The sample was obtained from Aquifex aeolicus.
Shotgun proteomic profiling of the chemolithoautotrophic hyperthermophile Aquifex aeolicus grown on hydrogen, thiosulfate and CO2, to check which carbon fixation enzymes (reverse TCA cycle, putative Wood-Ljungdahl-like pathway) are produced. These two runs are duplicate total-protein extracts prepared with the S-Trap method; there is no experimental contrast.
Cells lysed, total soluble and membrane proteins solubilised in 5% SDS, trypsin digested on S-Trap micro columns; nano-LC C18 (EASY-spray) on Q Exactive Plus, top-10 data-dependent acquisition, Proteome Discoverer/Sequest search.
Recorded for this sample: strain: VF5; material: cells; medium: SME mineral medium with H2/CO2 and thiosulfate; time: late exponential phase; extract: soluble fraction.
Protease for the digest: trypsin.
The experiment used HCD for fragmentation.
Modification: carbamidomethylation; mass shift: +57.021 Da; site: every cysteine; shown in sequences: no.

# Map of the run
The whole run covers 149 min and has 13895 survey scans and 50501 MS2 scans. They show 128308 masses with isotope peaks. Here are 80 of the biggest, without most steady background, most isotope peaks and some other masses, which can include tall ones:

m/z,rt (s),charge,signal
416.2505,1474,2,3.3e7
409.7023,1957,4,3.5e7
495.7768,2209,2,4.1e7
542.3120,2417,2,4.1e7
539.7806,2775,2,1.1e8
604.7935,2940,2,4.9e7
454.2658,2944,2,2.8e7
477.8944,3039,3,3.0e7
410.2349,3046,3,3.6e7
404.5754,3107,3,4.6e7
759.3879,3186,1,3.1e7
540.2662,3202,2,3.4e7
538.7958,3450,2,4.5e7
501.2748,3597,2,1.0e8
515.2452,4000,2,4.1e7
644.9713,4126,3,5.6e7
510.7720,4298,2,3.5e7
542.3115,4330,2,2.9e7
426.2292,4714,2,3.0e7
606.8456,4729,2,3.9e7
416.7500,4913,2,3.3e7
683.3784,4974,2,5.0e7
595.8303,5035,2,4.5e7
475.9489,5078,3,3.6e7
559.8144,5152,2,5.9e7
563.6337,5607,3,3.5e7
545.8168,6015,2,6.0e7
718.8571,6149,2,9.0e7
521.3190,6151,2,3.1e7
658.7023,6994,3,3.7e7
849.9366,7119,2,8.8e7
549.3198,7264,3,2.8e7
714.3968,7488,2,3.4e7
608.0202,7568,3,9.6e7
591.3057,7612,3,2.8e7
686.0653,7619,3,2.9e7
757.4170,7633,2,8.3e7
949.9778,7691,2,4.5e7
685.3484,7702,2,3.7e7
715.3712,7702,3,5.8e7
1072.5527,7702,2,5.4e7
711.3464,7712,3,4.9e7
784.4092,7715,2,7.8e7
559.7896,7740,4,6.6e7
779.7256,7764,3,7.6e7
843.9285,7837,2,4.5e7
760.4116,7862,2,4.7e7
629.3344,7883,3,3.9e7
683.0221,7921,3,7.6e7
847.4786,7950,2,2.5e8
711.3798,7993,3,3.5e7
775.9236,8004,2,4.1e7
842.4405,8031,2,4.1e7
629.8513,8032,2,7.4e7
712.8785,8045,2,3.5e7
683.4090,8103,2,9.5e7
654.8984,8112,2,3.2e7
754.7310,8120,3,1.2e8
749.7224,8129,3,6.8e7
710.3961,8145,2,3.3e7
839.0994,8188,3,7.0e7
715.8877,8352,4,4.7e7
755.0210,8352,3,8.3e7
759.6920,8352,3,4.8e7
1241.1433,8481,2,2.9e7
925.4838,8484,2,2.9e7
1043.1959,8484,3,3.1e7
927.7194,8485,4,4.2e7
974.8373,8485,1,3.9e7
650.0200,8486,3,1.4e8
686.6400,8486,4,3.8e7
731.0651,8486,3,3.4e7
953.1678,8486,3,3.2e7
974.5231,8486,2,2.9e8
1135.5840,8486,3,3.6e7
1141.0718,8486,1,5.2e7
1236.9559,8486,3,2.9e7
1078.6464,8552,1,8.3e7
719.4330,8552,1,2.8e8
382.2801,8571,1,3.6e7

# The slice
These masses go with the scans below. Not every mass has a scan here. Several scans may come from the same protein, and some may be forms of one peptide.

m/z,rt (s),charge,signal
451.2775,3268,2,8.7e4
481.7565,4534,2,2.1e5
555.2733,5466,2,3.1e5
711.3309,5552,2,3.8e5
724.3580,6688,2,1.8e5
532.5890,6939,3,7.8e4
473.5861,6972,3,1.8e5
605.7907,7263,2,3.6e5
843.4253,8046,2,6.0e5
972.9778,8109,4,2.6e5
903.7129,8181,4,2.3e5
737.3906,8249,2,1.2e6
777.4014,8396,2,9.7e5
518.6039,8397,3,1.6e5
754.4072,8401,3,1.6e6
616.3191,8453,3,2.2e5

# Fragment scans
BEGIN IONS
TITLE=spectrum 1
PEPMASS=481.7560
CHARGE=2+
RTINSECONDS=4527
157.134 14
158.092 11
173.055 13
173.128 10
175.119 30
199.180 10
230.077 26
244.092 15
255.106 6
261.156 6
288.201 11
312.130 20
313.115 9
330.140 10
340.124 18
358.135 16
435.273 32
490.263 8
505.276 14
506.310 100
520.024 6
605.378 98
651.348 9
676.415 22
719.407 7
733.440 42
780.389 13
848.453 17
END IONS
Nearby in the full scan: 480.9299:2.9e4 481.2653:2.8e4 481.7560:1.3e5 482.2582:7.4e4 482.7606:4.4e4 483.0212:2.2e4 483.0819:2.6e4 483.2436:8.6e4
Ranking:
#1 GGDGAVAFLR (99%)
Source protein: GTPase Obg (obg, O67849)
Marked peaks: y4 506.310; y5 605.378; y7 733.440; y3 435.273; y1 175.119; b3 230.077; y6 676.415; b5-H2O 340.124; y8 848.453; b5 358.135; int. DGA 244.092; int. GD 173.055; y2 288.201; y1-NH3 158.092; a5 330.140

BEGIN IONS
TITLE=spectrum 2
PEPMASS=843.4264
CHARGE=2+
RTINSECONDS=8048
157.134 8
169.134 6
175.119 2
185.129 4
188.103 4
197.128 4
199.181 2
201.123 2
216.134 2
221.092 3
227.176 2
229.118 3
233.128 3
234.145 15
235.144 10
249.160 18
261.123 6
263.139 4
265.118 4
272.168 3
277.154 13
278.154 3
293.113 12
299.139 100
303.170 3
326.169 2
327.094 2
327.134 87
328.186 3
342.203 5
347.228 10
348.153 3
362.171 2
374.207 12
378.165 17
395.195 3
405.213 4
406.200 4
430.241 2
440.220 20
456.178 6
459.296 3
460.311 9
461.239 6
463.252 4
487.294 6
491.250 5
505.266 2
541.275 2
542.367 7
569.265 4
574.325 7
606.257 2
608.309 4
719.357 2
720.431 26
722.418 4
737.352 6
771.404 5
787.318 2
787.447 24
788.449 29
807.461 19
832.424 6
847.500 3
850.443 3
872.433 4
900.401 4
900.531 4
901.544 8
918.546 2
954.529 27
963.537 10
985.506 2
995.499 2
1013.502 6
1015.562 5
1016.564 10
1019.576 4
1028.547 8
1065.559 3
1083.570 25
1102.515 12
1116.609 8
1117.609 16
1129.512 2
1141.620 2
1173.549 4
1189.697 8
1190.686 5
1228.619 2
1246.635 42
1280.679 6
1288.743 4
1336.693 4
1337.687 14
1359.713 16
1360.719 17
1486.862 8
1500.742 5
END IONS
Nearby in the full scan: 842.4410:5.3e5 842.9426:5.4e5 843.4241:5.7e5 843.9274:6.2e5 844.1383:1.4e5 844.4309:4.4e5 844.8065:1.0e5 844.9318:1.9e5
Ranking:
#1 YYIYEFSPYLISK (99%)
Source protein: Class I SAM-dependent methyltransferase (aq_622, O66873)
Marked peaks: a2 299.139; b2 327.134; y10 1246.635; y8 954.529; y6 720.431; y9 1083.570; b3 440.220; y7 807.461; int. YI-CO 249.160; y11 13C 1360.719; y11 1359.713; y2 234.145; int. YI 277.154; int. PYL 374.207; int. YE 293.113; y3 347.228; y4 460.311; int. PYLIS 574.325; int. SPYL 461.239; int. PYLI 487.294; int. PY 261.123; int. IYE 406.200; int. YE-CO 265.118; int. PY-CO 233.128; y9-H2O 1065.559; int. SPY 348.153; y10-H2O 1228.619; int. IS 201.123; int. LI-CO 199.181; int. LI 227.176; y2-H2O 216.134
Probable second peptide in the scan: ALYGYTDIPIFGTPR, 2+, precursor 842.44. Ions: y1 175.119; b2 185.129; b4 405.213; y4 430.241; y7 787.447; y8 900.531; y9 1015.562; y10 1116.609; y12 1336.693

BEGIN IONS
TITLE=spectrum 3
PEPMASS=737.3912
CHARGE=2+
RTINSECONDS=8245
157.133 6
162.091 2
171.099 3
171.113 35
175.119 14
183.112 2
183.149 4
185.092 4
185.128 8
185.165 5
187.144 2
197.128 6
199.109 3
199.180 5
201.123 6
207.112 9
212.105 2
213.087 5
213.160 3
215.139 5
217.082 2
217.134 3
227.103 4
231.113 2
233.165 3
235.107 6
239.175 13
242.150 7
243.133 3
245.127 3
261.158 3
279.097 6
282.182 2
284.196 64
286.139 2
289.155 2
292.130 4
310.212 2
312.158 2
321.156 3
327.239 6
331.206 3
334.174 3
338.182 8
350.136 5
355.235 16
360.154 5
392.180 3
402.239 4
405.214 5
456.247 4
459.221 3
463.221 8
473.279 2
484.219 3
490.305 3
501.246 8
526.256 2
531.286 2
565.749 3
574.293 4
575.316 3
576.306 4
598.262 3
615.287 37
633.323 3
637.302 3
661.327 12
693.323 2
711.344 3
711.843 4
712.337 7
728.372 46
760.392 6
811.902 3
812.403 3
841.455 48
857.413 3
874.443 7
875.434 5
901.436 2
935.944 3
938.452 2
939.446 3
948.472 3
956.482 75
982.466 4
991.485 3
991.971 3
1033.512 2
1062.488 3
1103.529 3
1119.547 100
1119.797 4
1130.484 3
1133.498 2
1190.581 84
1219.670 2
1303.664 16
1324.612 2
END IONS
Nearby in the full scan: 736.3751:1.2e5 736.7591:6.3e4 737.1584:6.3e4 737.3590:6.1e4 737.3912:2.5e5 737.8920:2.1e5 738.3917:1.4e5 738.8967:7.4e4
Ranking:
#1 GLLAYDILNYYR (99%)
Source protein: Class I SAM-dependent methyltransferase (aq_622, O66873)
Marked peaks: y8 1119.547; y9 1190.581; y7 956.482; b3 284.196; y6 841.455; y5 728.372; y4 615.287; b2 171.113; y10 1303.664; b4 355.235; y1 175.119; int. AY-CO 207.112; y2 338.182; int. LAYD 463.221; y3 501.246; int. LA 185.128; a4 327.239; int. YD 279.097; int. LA-CO 157.133; int. AY 235.107; int. AYD 350.136; int. DILN 456.247; y4-NH3 598.262; int. YDI 392.180; b6 633.323; y3-NH3 484.219; y5-NH3 711.344; y2-NH3 321.156

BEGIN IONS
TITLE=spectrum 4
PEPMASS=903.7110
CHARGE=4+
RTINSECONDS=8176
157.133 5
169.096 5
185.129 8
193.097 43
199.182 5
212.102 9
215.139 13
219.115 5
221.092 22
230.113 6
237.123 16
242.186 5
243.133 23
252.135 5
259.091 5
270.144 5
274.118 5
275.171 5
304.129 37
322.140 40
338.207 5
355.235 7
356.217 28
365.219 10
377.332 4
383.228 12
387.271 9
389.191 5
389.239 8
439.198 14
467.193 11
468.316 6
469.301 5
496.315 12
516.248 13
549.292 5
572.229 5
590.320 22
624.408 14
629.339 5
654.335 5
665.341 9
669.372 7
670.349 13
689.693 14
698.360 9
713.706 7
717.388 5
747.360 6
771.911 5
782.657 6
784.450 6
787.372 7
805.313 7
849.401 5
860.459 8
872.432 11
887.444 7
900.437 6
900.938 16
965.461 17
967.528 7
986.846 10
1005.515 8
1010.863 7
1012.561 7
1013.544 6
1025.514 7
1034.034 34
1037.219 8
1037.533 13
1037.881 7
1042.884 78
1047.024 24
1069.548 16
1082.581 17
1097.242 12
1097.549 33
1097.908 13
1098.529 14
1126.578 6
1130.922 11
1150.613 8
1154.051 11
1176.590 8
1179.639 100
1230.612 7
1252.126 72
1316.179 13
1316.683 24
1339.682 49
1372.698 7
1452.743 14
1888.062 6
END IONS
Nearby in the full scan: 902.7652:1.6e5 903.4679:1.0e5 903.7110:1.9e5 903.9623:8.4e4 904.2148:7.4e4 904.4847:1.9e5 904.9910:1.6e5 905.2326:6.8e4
Ranking:
#1 GYTYPATILKPVLTYENLEDEERNEVADIVR selected as M+1 (90%)
Source protein: Protein argonaute (ago, O67434)
Marked peaks: y27 3+ 1042.884; y21 2+ 1252.126; b23-H2O 2+ 1339.682; a2 193.097; b3 322.140; b3-H2O 304.129; y22 2+ 13C 1316.683; b2 221.092; y16 2+ 965.461; y15 2+ 900.938; int. PATILK 624.408; y22 2+ 1316.179; y28 3+ 1097.242; int. PATIL 496.315; int. PATI 383.228; y19 2+ 1154.051; y29 3+ 1130.922; b4-H2O 467.193; y25 3+ 986.846; y3 387.271; y11 2+ 665.341; y13 2+ 787.372; y23 2+ 1372.698; int. PAT-H2O 252.135; b8-H2O 849.401; int. PAT 270.144

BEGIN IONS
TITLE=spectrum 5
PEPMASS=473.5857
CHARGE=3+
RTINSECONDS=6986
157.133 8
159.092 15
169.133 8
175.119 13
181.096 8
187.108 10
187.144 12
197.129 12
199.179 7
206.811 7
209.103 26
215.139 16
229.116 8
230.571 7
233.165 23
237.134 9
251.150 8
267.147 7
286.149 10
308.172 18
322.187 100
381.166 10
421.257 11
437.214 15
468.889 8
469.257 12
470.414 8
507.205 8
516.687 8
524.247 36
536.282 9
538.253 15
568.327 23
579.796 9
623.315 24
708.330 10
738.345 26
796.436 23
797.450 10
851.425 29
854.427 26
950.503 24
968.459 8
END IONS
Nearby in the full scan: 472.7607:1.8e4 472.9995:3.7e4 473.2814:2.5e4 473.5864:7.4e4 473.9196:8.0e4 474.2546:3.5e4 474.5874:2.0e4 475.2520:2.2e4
Ranking:
#1 FLAHVIDVSDFR (99%)
Source protein: GTPase Obg (obg, O67849)
Marked peaks: y2 322.187; y4 524.247; y7 851.425; y6 738.345; int. AH 209.103; y5 623.315; y8 950.503; b5 568.327; a2 233.165; b7 796.436; int. AHV 308.172; y3 437.214; y1 175.119; b4 469.257; int. LAHV 421.257; int. VS 187.108; int. HV 237.134; y10 2+ 579.796; int. ID 229.116

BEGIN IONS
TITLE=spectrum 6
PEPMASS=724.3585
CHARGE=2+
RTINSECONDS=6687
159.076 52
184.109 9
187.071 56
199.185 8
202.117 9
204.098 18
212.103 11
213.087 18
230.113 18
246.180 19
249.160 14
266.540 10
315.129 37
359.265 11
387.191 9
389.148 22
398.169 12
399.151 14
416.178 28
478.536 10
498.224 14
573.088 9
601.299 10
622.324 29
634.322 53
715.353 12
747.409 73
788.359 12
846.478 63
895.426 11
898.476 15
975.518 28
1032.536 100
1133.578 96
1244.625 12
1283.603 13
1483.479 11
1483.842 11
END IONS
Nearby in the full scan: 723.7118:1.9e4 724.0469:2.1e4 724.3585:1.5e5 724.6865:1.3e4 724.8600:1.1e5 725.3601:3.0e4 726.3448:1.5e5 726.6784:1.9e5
Ranking:
#1 DAQTGEVICDLVK (99%)
Source protein: GTPase Obg (obg, O67849)
Marked peaks: y9 1032.536; y10 1133.578; y6 747.409; y7 846.478; b2 187.071; y5 634.322; a2 159.076; b3 315.129; y11-H2O 2+ 622.324; b4 416.178; y8 975.518; int. ICD 389.148; y2 246.180; int. QT 230.113; b4-NH3 399.151; b12-H2O 1283.603; p-H2O 2+ 715.353; y11-NH3 1244.625; b4-H2O 398.169; int. QT-H2O 212.103; y3 359.265; int. QT-CO 202.117

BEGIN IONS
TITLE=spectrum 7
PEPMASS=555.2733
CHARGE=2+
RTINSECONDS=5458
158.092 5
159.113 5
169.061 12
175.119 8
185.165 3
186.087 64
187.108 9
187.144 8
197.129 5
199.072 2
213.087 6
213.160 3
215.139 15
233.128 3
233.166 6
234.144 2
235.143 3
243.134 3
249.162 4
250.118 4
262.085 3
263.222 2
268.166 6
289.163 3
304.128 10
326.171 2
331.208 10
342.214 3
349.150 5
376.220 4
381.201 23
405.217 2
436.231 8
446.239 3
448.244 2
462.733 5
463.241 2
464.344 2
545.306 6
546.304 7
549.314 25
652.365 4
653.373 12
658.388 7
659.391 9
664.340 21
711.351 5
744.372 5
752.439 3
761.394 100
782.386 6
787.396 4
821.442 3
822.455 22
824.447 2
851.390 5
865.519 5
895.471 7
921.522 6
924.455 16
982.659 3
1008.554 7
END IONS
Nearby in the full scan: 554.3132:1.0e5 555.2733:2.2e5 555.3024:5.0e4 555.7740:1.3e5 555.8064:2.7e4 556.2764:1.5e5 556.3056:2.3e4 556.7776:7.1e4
Ranking:
#1 ANYPDLFNR (99%)
Source protein: Class I SAM-dependent methyltransferase (aq_622, O66873)
Marked peaks: y6 761.394; b2 186.087; y4 549.314; y6 2+ 381.201; y5 664.340; y7 924.455; b2-NH3 169.061; y1 175.119; y3 436.231; int. PD 213.087; a2 158.092; y6-NH3 744.372; b3 349.150; y7 2+ 462.733; y2 289.163; int. PDL 326.171

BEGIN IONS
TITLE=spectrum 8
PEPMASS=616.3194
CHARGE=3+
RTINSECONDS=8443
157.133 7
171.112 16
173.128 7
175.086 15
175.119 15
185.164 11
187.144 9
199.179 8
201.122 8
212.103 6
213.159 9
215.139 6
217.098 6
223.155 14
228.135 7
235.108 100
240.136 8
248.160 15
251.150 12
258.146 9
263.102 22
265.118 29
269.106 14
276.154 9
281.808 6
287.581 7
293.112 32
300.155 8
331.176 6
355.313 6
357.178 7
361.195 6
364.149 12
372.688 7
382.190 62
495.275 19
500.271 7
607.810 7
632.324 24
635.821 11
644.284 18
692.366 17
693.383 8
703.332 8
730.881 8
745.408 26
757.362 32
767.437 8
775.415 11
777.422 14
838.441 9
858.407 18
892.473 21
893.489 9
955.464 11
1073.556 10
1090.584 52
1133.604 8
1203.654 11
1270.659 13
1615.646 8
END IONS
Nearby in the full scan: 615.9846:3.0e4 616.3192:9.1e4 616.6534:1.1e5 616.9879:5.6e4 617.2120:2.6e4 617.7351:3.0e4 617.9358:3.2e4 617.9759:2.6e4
Ranking:
#1 DFLMHIPTFLNELEK (99%)
Source protein: Class I SAM-dependent methyltransferase (aq_622, O66873)
Marked peaks: a2 235.108; int. LMH 382.190; y9 1090.584; b6 757.362; y6 745.408; y5 632.324; b2 263.102; y7 892.473; int. LMHI 495.275; b5 644.284; y10 1203.654; b8 955.464; y9-NH3 1073.556; y2 276.154; y2-H2O 258.146; int. LNE 357.178; y4-H2O 500.271

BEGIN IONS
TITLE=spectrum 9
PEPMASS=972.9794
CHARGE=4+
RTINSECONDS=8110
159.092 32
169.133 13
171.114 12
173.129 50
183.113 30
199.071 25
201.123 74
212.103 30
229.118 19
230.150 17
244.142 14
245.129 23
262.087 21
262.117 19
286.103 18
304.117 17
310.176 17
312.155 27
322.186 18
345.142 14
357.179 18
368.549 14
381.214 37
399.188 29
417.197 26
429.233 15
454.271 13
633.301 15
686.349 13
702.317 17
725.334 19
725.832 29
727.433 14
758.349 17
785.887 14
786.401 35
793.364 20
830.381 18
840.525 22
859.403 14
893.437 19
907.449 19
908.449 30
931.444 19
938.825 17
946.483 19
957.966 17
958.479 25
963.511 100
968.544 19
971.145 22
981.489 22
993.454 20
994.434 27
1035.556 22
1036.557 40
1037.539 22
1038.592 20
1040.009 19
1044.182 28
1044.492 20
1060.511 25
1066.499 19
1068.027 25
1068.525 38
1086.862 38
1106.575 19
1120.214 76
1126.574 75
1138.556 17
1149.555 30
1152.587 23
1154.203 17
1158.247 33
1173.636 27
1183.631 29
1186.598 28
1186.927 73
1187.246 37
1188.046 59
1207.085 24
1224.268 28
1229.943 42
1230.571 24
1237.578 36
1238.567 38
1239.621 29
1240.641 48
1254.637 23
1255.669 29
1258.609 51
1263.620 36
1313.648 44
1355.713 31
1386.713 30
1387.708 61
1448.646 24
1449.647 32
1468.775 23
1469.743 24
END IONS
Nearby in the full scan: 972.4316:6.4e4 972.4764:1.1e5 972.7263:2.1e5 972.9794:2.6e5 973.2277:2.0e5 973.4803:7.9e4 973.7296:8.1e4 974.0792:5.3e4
Ranking:
#1 ISESLVEGYHFVIDYGYTSEEITKYPEGTVVAYK selected as M+2 (90%)
Source protein: Class I SAM-dependent methyltransferase (aq_622, O66873)
Marked peaks: y9 963.511; y10 1126.574; b2 201.123; y31 3+ 13C 1186.927; y33 3+ 1258.609; a2 173.129; y19 2+ 13C 1068.525; y28 3+ 1086.862; y3 381.214; y22 2+ 1263.620; b14-H2O 2+ 786.401; y12 1355.713; y24 2+ 1386.713; b2-H2O 183.113; y20 2+ 1149.555; b4-H2O 399.188; y31 3+ 1186.598; b3-H2O 312.155; b4 417.197; y19 2+ 1068.027; y21 2+ 1207.085; y22-H2O 2+ 1254.637; y16 2+ 907.449; y9-NH3 946.483; y2 310.176; int. ESLV 429.233

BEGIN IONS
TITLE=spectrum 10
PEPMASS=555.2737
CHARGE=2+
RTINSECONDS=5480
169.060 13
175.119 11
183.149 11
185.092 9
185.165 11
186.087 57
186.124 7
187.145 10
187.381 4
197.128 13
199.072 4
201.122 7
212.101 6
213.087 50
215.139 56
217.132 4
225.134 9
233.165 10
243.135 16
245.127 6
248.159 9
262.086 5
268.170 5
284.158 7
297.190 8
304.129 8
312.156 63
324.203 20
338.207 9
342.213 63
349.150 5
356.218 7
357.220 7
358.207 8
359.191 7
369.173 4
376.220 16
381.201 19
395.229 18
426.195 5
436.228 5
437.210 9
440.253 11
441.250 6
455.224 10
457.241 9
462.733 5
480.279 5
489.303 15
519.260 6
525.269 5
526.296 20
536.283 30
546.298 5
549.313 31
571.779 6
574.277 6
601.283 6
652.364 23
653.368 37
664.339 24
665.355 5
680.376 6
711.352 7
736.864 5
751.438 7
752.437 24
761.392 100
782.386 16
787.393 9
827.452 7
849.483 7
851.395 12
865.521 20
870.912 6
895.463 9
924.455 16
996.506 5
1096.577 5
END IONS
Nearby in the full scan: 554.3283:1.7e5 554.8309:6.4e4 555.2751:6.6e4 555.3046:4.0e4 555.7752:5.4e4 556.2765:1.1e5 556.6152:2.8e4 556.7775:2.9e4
Same precursor as scan 7 and at about the same time. Recurring here: scan 7's y1, y3, y4, y5, y6, y6 2+, y7 and y7 2+.
Ranking:
#1 ANYPDLFNR (99%)
Source protein: Class I SAM-dependent methyltransferase (aq_622, O66873)
Marked peaks: y6 761.392; b2 186.087; y4 549.313; y5 664.339; y6 2+ 381.201; y7 924.455; b2-NH3 169.060; y1 175.119; y7 2+ 462.733; y3 436.228; b3 349.150
Probable second peptide in the scan: EILVYIQTK, 2+, precursor 553.83. Ions: b2 243.135; y2 248.159; b3 356.218; y3 376.220; y4 489.303; y5 652.364; y6 751.438

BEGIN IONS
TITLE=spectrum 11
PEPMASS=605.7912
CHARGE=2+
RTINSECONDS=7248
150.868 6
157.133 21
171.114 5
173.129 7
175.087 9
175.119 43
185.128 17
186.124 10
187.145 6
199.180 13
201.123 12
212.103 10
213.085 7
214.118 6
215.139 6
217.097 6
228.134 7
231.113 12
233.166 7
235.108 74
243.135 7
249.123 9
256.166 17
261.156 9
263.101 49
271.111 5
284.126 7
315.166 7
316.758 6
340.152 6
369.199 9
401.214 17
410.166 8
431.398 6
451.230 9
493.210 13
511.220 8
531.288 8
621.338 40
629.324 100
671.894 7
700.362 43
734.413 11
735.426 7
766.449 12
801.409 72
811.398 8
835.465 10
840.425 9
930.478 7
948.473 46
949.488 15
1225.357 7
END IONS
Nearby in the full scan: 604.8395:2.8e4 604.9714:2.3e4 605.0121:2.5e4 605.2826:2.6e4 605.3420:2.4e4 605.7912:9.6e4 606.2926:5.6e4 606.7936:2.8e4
Ranking:
#1 DFFTAPELDR (99%)
Source protein: Class I SAM-dependent methyltransferase (aq_622, O66873)
Marked peaks: y5 629.324; a2 235.108; y7 801.409; b2 263.101; y8 948.473; y1 175.119; y6 700.362; y7 2+ 401.214; b4-H2O 493.210; int. FT-H2O 231.113; int. FT 249.123; b4 511.220; b3 410.166; y5 2+ 315.166; int. EL 243.135; y8-H2O 930.478; int. EL-CO 215.139

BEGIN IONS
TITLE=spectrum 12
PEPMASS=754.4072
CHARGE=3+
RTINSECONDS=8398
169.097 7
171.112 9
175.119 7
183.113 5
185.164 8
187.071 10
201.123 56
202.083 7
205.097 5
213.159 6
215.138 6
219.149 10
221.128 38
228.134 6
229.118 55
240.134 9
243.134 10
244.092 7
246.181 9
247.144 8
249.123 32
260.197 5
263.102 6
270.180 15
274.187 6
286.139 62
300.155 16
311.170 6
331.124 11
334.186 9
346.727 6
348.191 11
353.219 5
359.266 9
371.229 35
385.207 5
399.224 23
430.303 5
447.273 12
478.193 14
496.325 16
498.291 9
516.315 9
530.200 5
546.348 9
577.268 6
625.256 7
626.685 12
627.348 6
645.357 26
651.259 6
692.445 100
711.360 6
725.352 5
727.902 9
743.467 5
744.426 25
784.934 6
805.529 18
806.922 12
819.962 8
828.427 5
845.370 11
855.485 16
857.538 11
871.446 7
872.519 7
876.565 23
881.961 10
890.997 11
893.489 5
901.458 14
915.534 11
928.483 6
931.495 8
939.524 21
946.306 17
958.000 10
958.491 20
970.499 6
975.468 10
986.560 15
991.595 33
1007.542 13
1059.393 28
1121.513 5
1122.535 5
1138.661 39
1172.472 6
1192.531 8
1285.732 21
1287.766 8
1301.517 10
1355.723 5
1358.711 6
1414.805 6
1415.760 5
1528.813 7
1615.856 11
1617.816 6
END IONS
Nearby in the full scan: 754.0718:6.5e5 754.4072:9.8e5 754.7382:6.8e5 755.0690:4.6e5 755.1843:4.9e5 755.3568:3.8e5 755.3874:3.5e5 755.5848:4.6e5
Ranking:
#1 VEGIVFSNEFFDALPVHIVK selected as M+1 (99%)
Source protein: Class I SAM-dependent methyltransferase (aq_622, O66873)
Marked peaks: y6 692.445; b3 286.139; a2 201.123; b2 229.118; y10 1138.661; a4 371.229; y9 991.595; b6 645.357; b4 399.224; y8 876.565; y11 1285.732; y7 805.529; y4 496.325; int. EGI 300.155; int. GIV 270.180; int. FSNE 478.193; y18-H2O 2+ 1007.542; int. LPVH 447.273; int. SNE 331.124; y14 1615.856; int. VF-CO 219.149; y15 2+ 881.961; b9 975.468; int. EG 187.071; y2 246.181; y3 359.266; int. GI 171.112; int. PVH 334.186; b5 498.291; y16 2+ 931.495; int. VF 247.144; int. IV-CO 185.164; int. NE 244.092; y13 1528.813; int. SN 202.083; y6 2+ 346.727; int. IV 213.159; int. FD 263.102; b6-H2O 627.348; b8-H2O 828.427

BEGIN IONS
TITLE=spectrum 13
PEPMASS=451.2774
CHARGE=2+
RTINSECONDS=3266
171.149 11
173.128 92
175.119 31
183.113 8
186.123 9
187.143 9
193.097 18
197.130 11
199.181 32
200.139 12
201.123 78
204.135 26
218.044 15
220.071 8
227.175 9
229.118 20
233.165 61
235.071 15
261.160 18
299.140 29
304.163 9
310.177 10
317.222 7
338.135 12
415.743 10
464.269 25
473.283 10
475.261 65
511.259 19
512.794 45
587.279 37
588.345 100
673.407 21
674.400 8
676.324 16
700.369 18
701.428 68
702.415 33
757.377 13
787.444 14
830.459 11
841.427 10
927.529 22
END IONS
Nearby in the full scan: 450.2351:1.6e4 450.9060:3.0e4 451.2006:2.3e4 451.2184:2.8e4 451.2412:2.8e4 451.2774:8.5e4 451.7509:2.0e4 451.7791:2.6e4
Ranking:
#1 SLILAQTR (80%)
#2 something else (20%)
Source protein: Protein argonaute (ago, O67434), if the peptide is right
Marked peaks: y5 588.345; a2 173.128; b2 201.123; y6 701.428; y4 475.261; int. LI-CO 199.181; y1 175.119; int. LI 227.175; b2-H2O 183.113

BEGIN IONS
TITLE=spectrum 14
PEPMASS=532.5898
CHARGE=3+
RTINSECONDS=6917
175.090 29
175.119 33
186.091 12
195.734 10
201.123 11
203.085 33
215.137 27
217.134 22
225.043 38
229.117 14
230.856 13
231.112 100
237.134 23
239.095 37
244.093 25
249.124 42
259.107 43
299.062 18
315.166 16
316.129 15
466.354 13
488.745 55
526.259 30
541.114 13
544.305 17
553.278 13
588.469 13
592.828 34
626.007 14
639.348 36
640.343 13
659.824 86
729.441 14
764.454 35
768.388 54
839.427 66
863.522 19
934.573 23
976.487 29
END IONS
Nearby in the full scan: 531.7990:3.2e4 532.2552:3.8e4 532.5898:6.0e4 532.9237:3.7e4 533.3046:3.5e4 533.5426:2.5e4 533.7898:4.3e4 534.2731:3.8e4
Ranking: none found

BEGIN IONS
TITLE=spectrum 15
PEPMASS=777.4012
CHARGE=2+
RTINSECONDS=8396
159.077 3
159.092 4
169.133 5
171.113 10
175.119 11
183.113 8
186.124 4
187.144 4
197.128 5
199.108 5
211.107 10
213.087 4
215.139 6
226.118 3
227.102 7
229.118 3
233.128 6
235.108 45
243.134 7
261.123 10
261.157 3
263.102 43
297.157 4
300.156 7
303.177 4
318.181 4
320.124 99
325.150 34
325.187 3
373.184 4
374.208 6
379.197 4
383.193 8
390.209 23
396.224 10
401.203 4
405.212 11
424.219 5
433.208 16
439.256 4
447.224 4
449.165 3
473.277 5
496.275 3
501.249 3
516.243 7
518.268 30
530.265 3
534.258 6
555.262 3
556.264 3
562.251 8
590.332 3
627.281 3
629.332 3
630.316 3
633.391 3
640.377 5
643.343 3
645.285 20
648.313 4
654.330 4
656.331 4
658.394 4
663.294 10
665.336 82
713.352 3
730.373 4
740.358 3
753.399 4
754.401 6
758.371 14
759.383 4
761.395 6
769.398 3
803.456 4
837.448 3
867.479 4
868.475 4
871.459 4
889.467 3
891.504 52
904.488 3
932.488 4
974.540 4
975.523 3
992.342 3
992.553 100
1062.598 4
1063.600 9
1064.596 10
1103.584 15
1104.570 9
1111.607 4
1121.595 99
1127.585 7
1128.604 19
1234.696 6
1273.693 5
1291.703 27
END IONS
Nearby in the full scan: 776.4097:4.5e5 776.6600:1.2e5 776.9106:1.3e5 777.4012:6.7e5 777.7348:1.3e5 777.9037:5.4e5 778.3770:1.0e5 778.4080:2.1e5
Ranking:
#1 DFGLETILFQSQR (99%)
Source protein: Class I SAM-dependent methyltransferase (aq_622, O66873)
Marked peaks: y8 992.553; b3 320.124; y9 1121.595; y5 665.336; y7 891.504; a2 235.108; b2 263.102; y4 518.268; y11 1291.703; y3 390.209; b6-H2O 645.285; b4 433.208; y9-H2O 1103.584; b7-H2O 758.371; a4 405.212; y1 175.119; int. GL 171.113; b6 663.294; y9-NH3 1104.570; b5 562.251; int. GLE 300.156; int. LE 243.134; a5 534.258; int. TI 215.139; y6-NH3 761.395; y11-H2O 1273.693; int. TI-H2O 197.128; int. GLET 401.203; y5-NH3 648.313; y2 303.177; int. FGL 318.181; int. FGLE 447.224; b8-H2O 871.459; int. TI-CO 187.144; y3-NH3 373.184; y8-H2O 974.540; y8-NH3 975.523; b8 889.467

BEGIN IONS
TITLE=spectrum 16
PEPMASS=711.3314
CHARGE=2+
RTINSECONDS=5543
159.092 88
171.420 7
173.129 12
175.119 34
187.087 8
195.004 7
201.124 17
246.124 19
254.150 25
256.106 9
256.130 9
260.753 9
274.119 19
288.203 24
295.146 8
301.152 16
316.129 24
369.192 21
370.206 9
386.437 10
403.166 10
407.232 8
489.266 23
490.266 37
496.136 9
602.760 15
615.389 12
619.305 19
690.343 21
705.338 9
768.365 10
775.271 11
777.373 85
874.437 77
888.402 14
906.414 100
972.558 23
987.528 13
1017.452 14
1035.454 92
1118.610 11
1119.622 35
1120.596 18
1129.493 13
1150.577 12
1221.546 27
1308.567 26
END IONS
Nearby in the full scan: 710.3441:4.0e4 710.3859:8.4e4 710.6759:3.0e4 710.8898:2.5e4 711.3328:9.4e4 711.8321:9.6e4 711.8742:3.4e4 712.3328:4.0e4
Ranking:
#1 LSWEESAESVER (99%)
Source protein: Class I SAM-dependent methyltransferase (aq_622, O66873)
Marked peaks: y8 906.414; y9 1035.454; imm(W) 159.092; y7 777.373; y4 490.266; y1 175.119; y10 1221.546; y11 1308.567; int. WE 316.129; y6 690.343; b3-H2O 369.192; int. SW 274.119; y5 619.305; int. SW-CO 246.124; b2 201.124; y10-NH3 2+ 602.760; y9-H2O 1017.452; y8-H2O 888.402; a2 173.129; int. SW-H2O 256.106

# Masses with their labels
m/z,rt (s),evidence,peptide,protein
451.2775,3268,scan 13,SLILAQTR (uncertain),"ago, if the peptide is right"
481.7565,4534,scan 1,GGDGAVAFLR,obg
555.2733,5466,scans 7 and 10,ANYPDLFNR,Class I SAM-dependent methyltransferase (O66873)
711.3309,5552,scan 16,LSWEESAESVER,Class I SAM-dependent methyltransferase (O66873)
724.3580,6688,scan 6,DAQTGEVICDLVK,obg
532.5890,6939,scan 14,unassigned,-
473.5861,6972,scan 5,FLAHVIDVSDFR,obg
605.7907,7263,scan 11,DFFTAPELDR,Class I SAM-dependent methyltransferase (O66873)
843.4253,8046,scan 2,YYIYEFSPYLISK,Class I SAM-dependent methyltransferase (O66873)
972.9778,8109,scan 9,ISESLVEGYHFVIDYGYTSEEITKYPEGTVVAYK selected as M+2,Class I SAM-dependent methyltransferase (O66873)
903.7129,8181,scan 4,GYTYPATILKPVLTYENLEDEERNEVADIVR selected as M+1,ago
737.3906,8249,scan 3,GLLAYDILNYYR,Class I SAM-dependent methyltransferase (O66873)
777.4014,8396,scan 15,DFGLETILFQSQR,Class I SAM-dependent methyltransferase (O66873)
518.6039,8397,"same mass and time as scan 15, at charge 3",DFGLETILFQSQR,Class I SAM-dependent methyltransferase (O66873)
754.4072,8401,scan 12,VEGIVFSNEFFDALPVHIVK selected as M+1,Class I SAM-dependent methyltransferase (O66873)
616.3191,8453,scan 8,DFLMHIPTFLNELEK,Class I SAM-dependent methyltransferase (O66873)

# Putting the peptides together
- Scans 1, 5 and 6: 3 peptides of GTPase Obg (obg, O67849). These scans cover residues 17-26, 99-111 and 241-252 of its 343 residues.
- Scans 2, 3, 7, 8, 9, 10, 11, 12, 15 and 16: 9 peptides of Class I SAM-dependent methyltransferase (aq_622, O66873). These scans cover residues 26-35, 65-85, 88-100, 120-139, 191-224 and 256-295 of its 320 residues.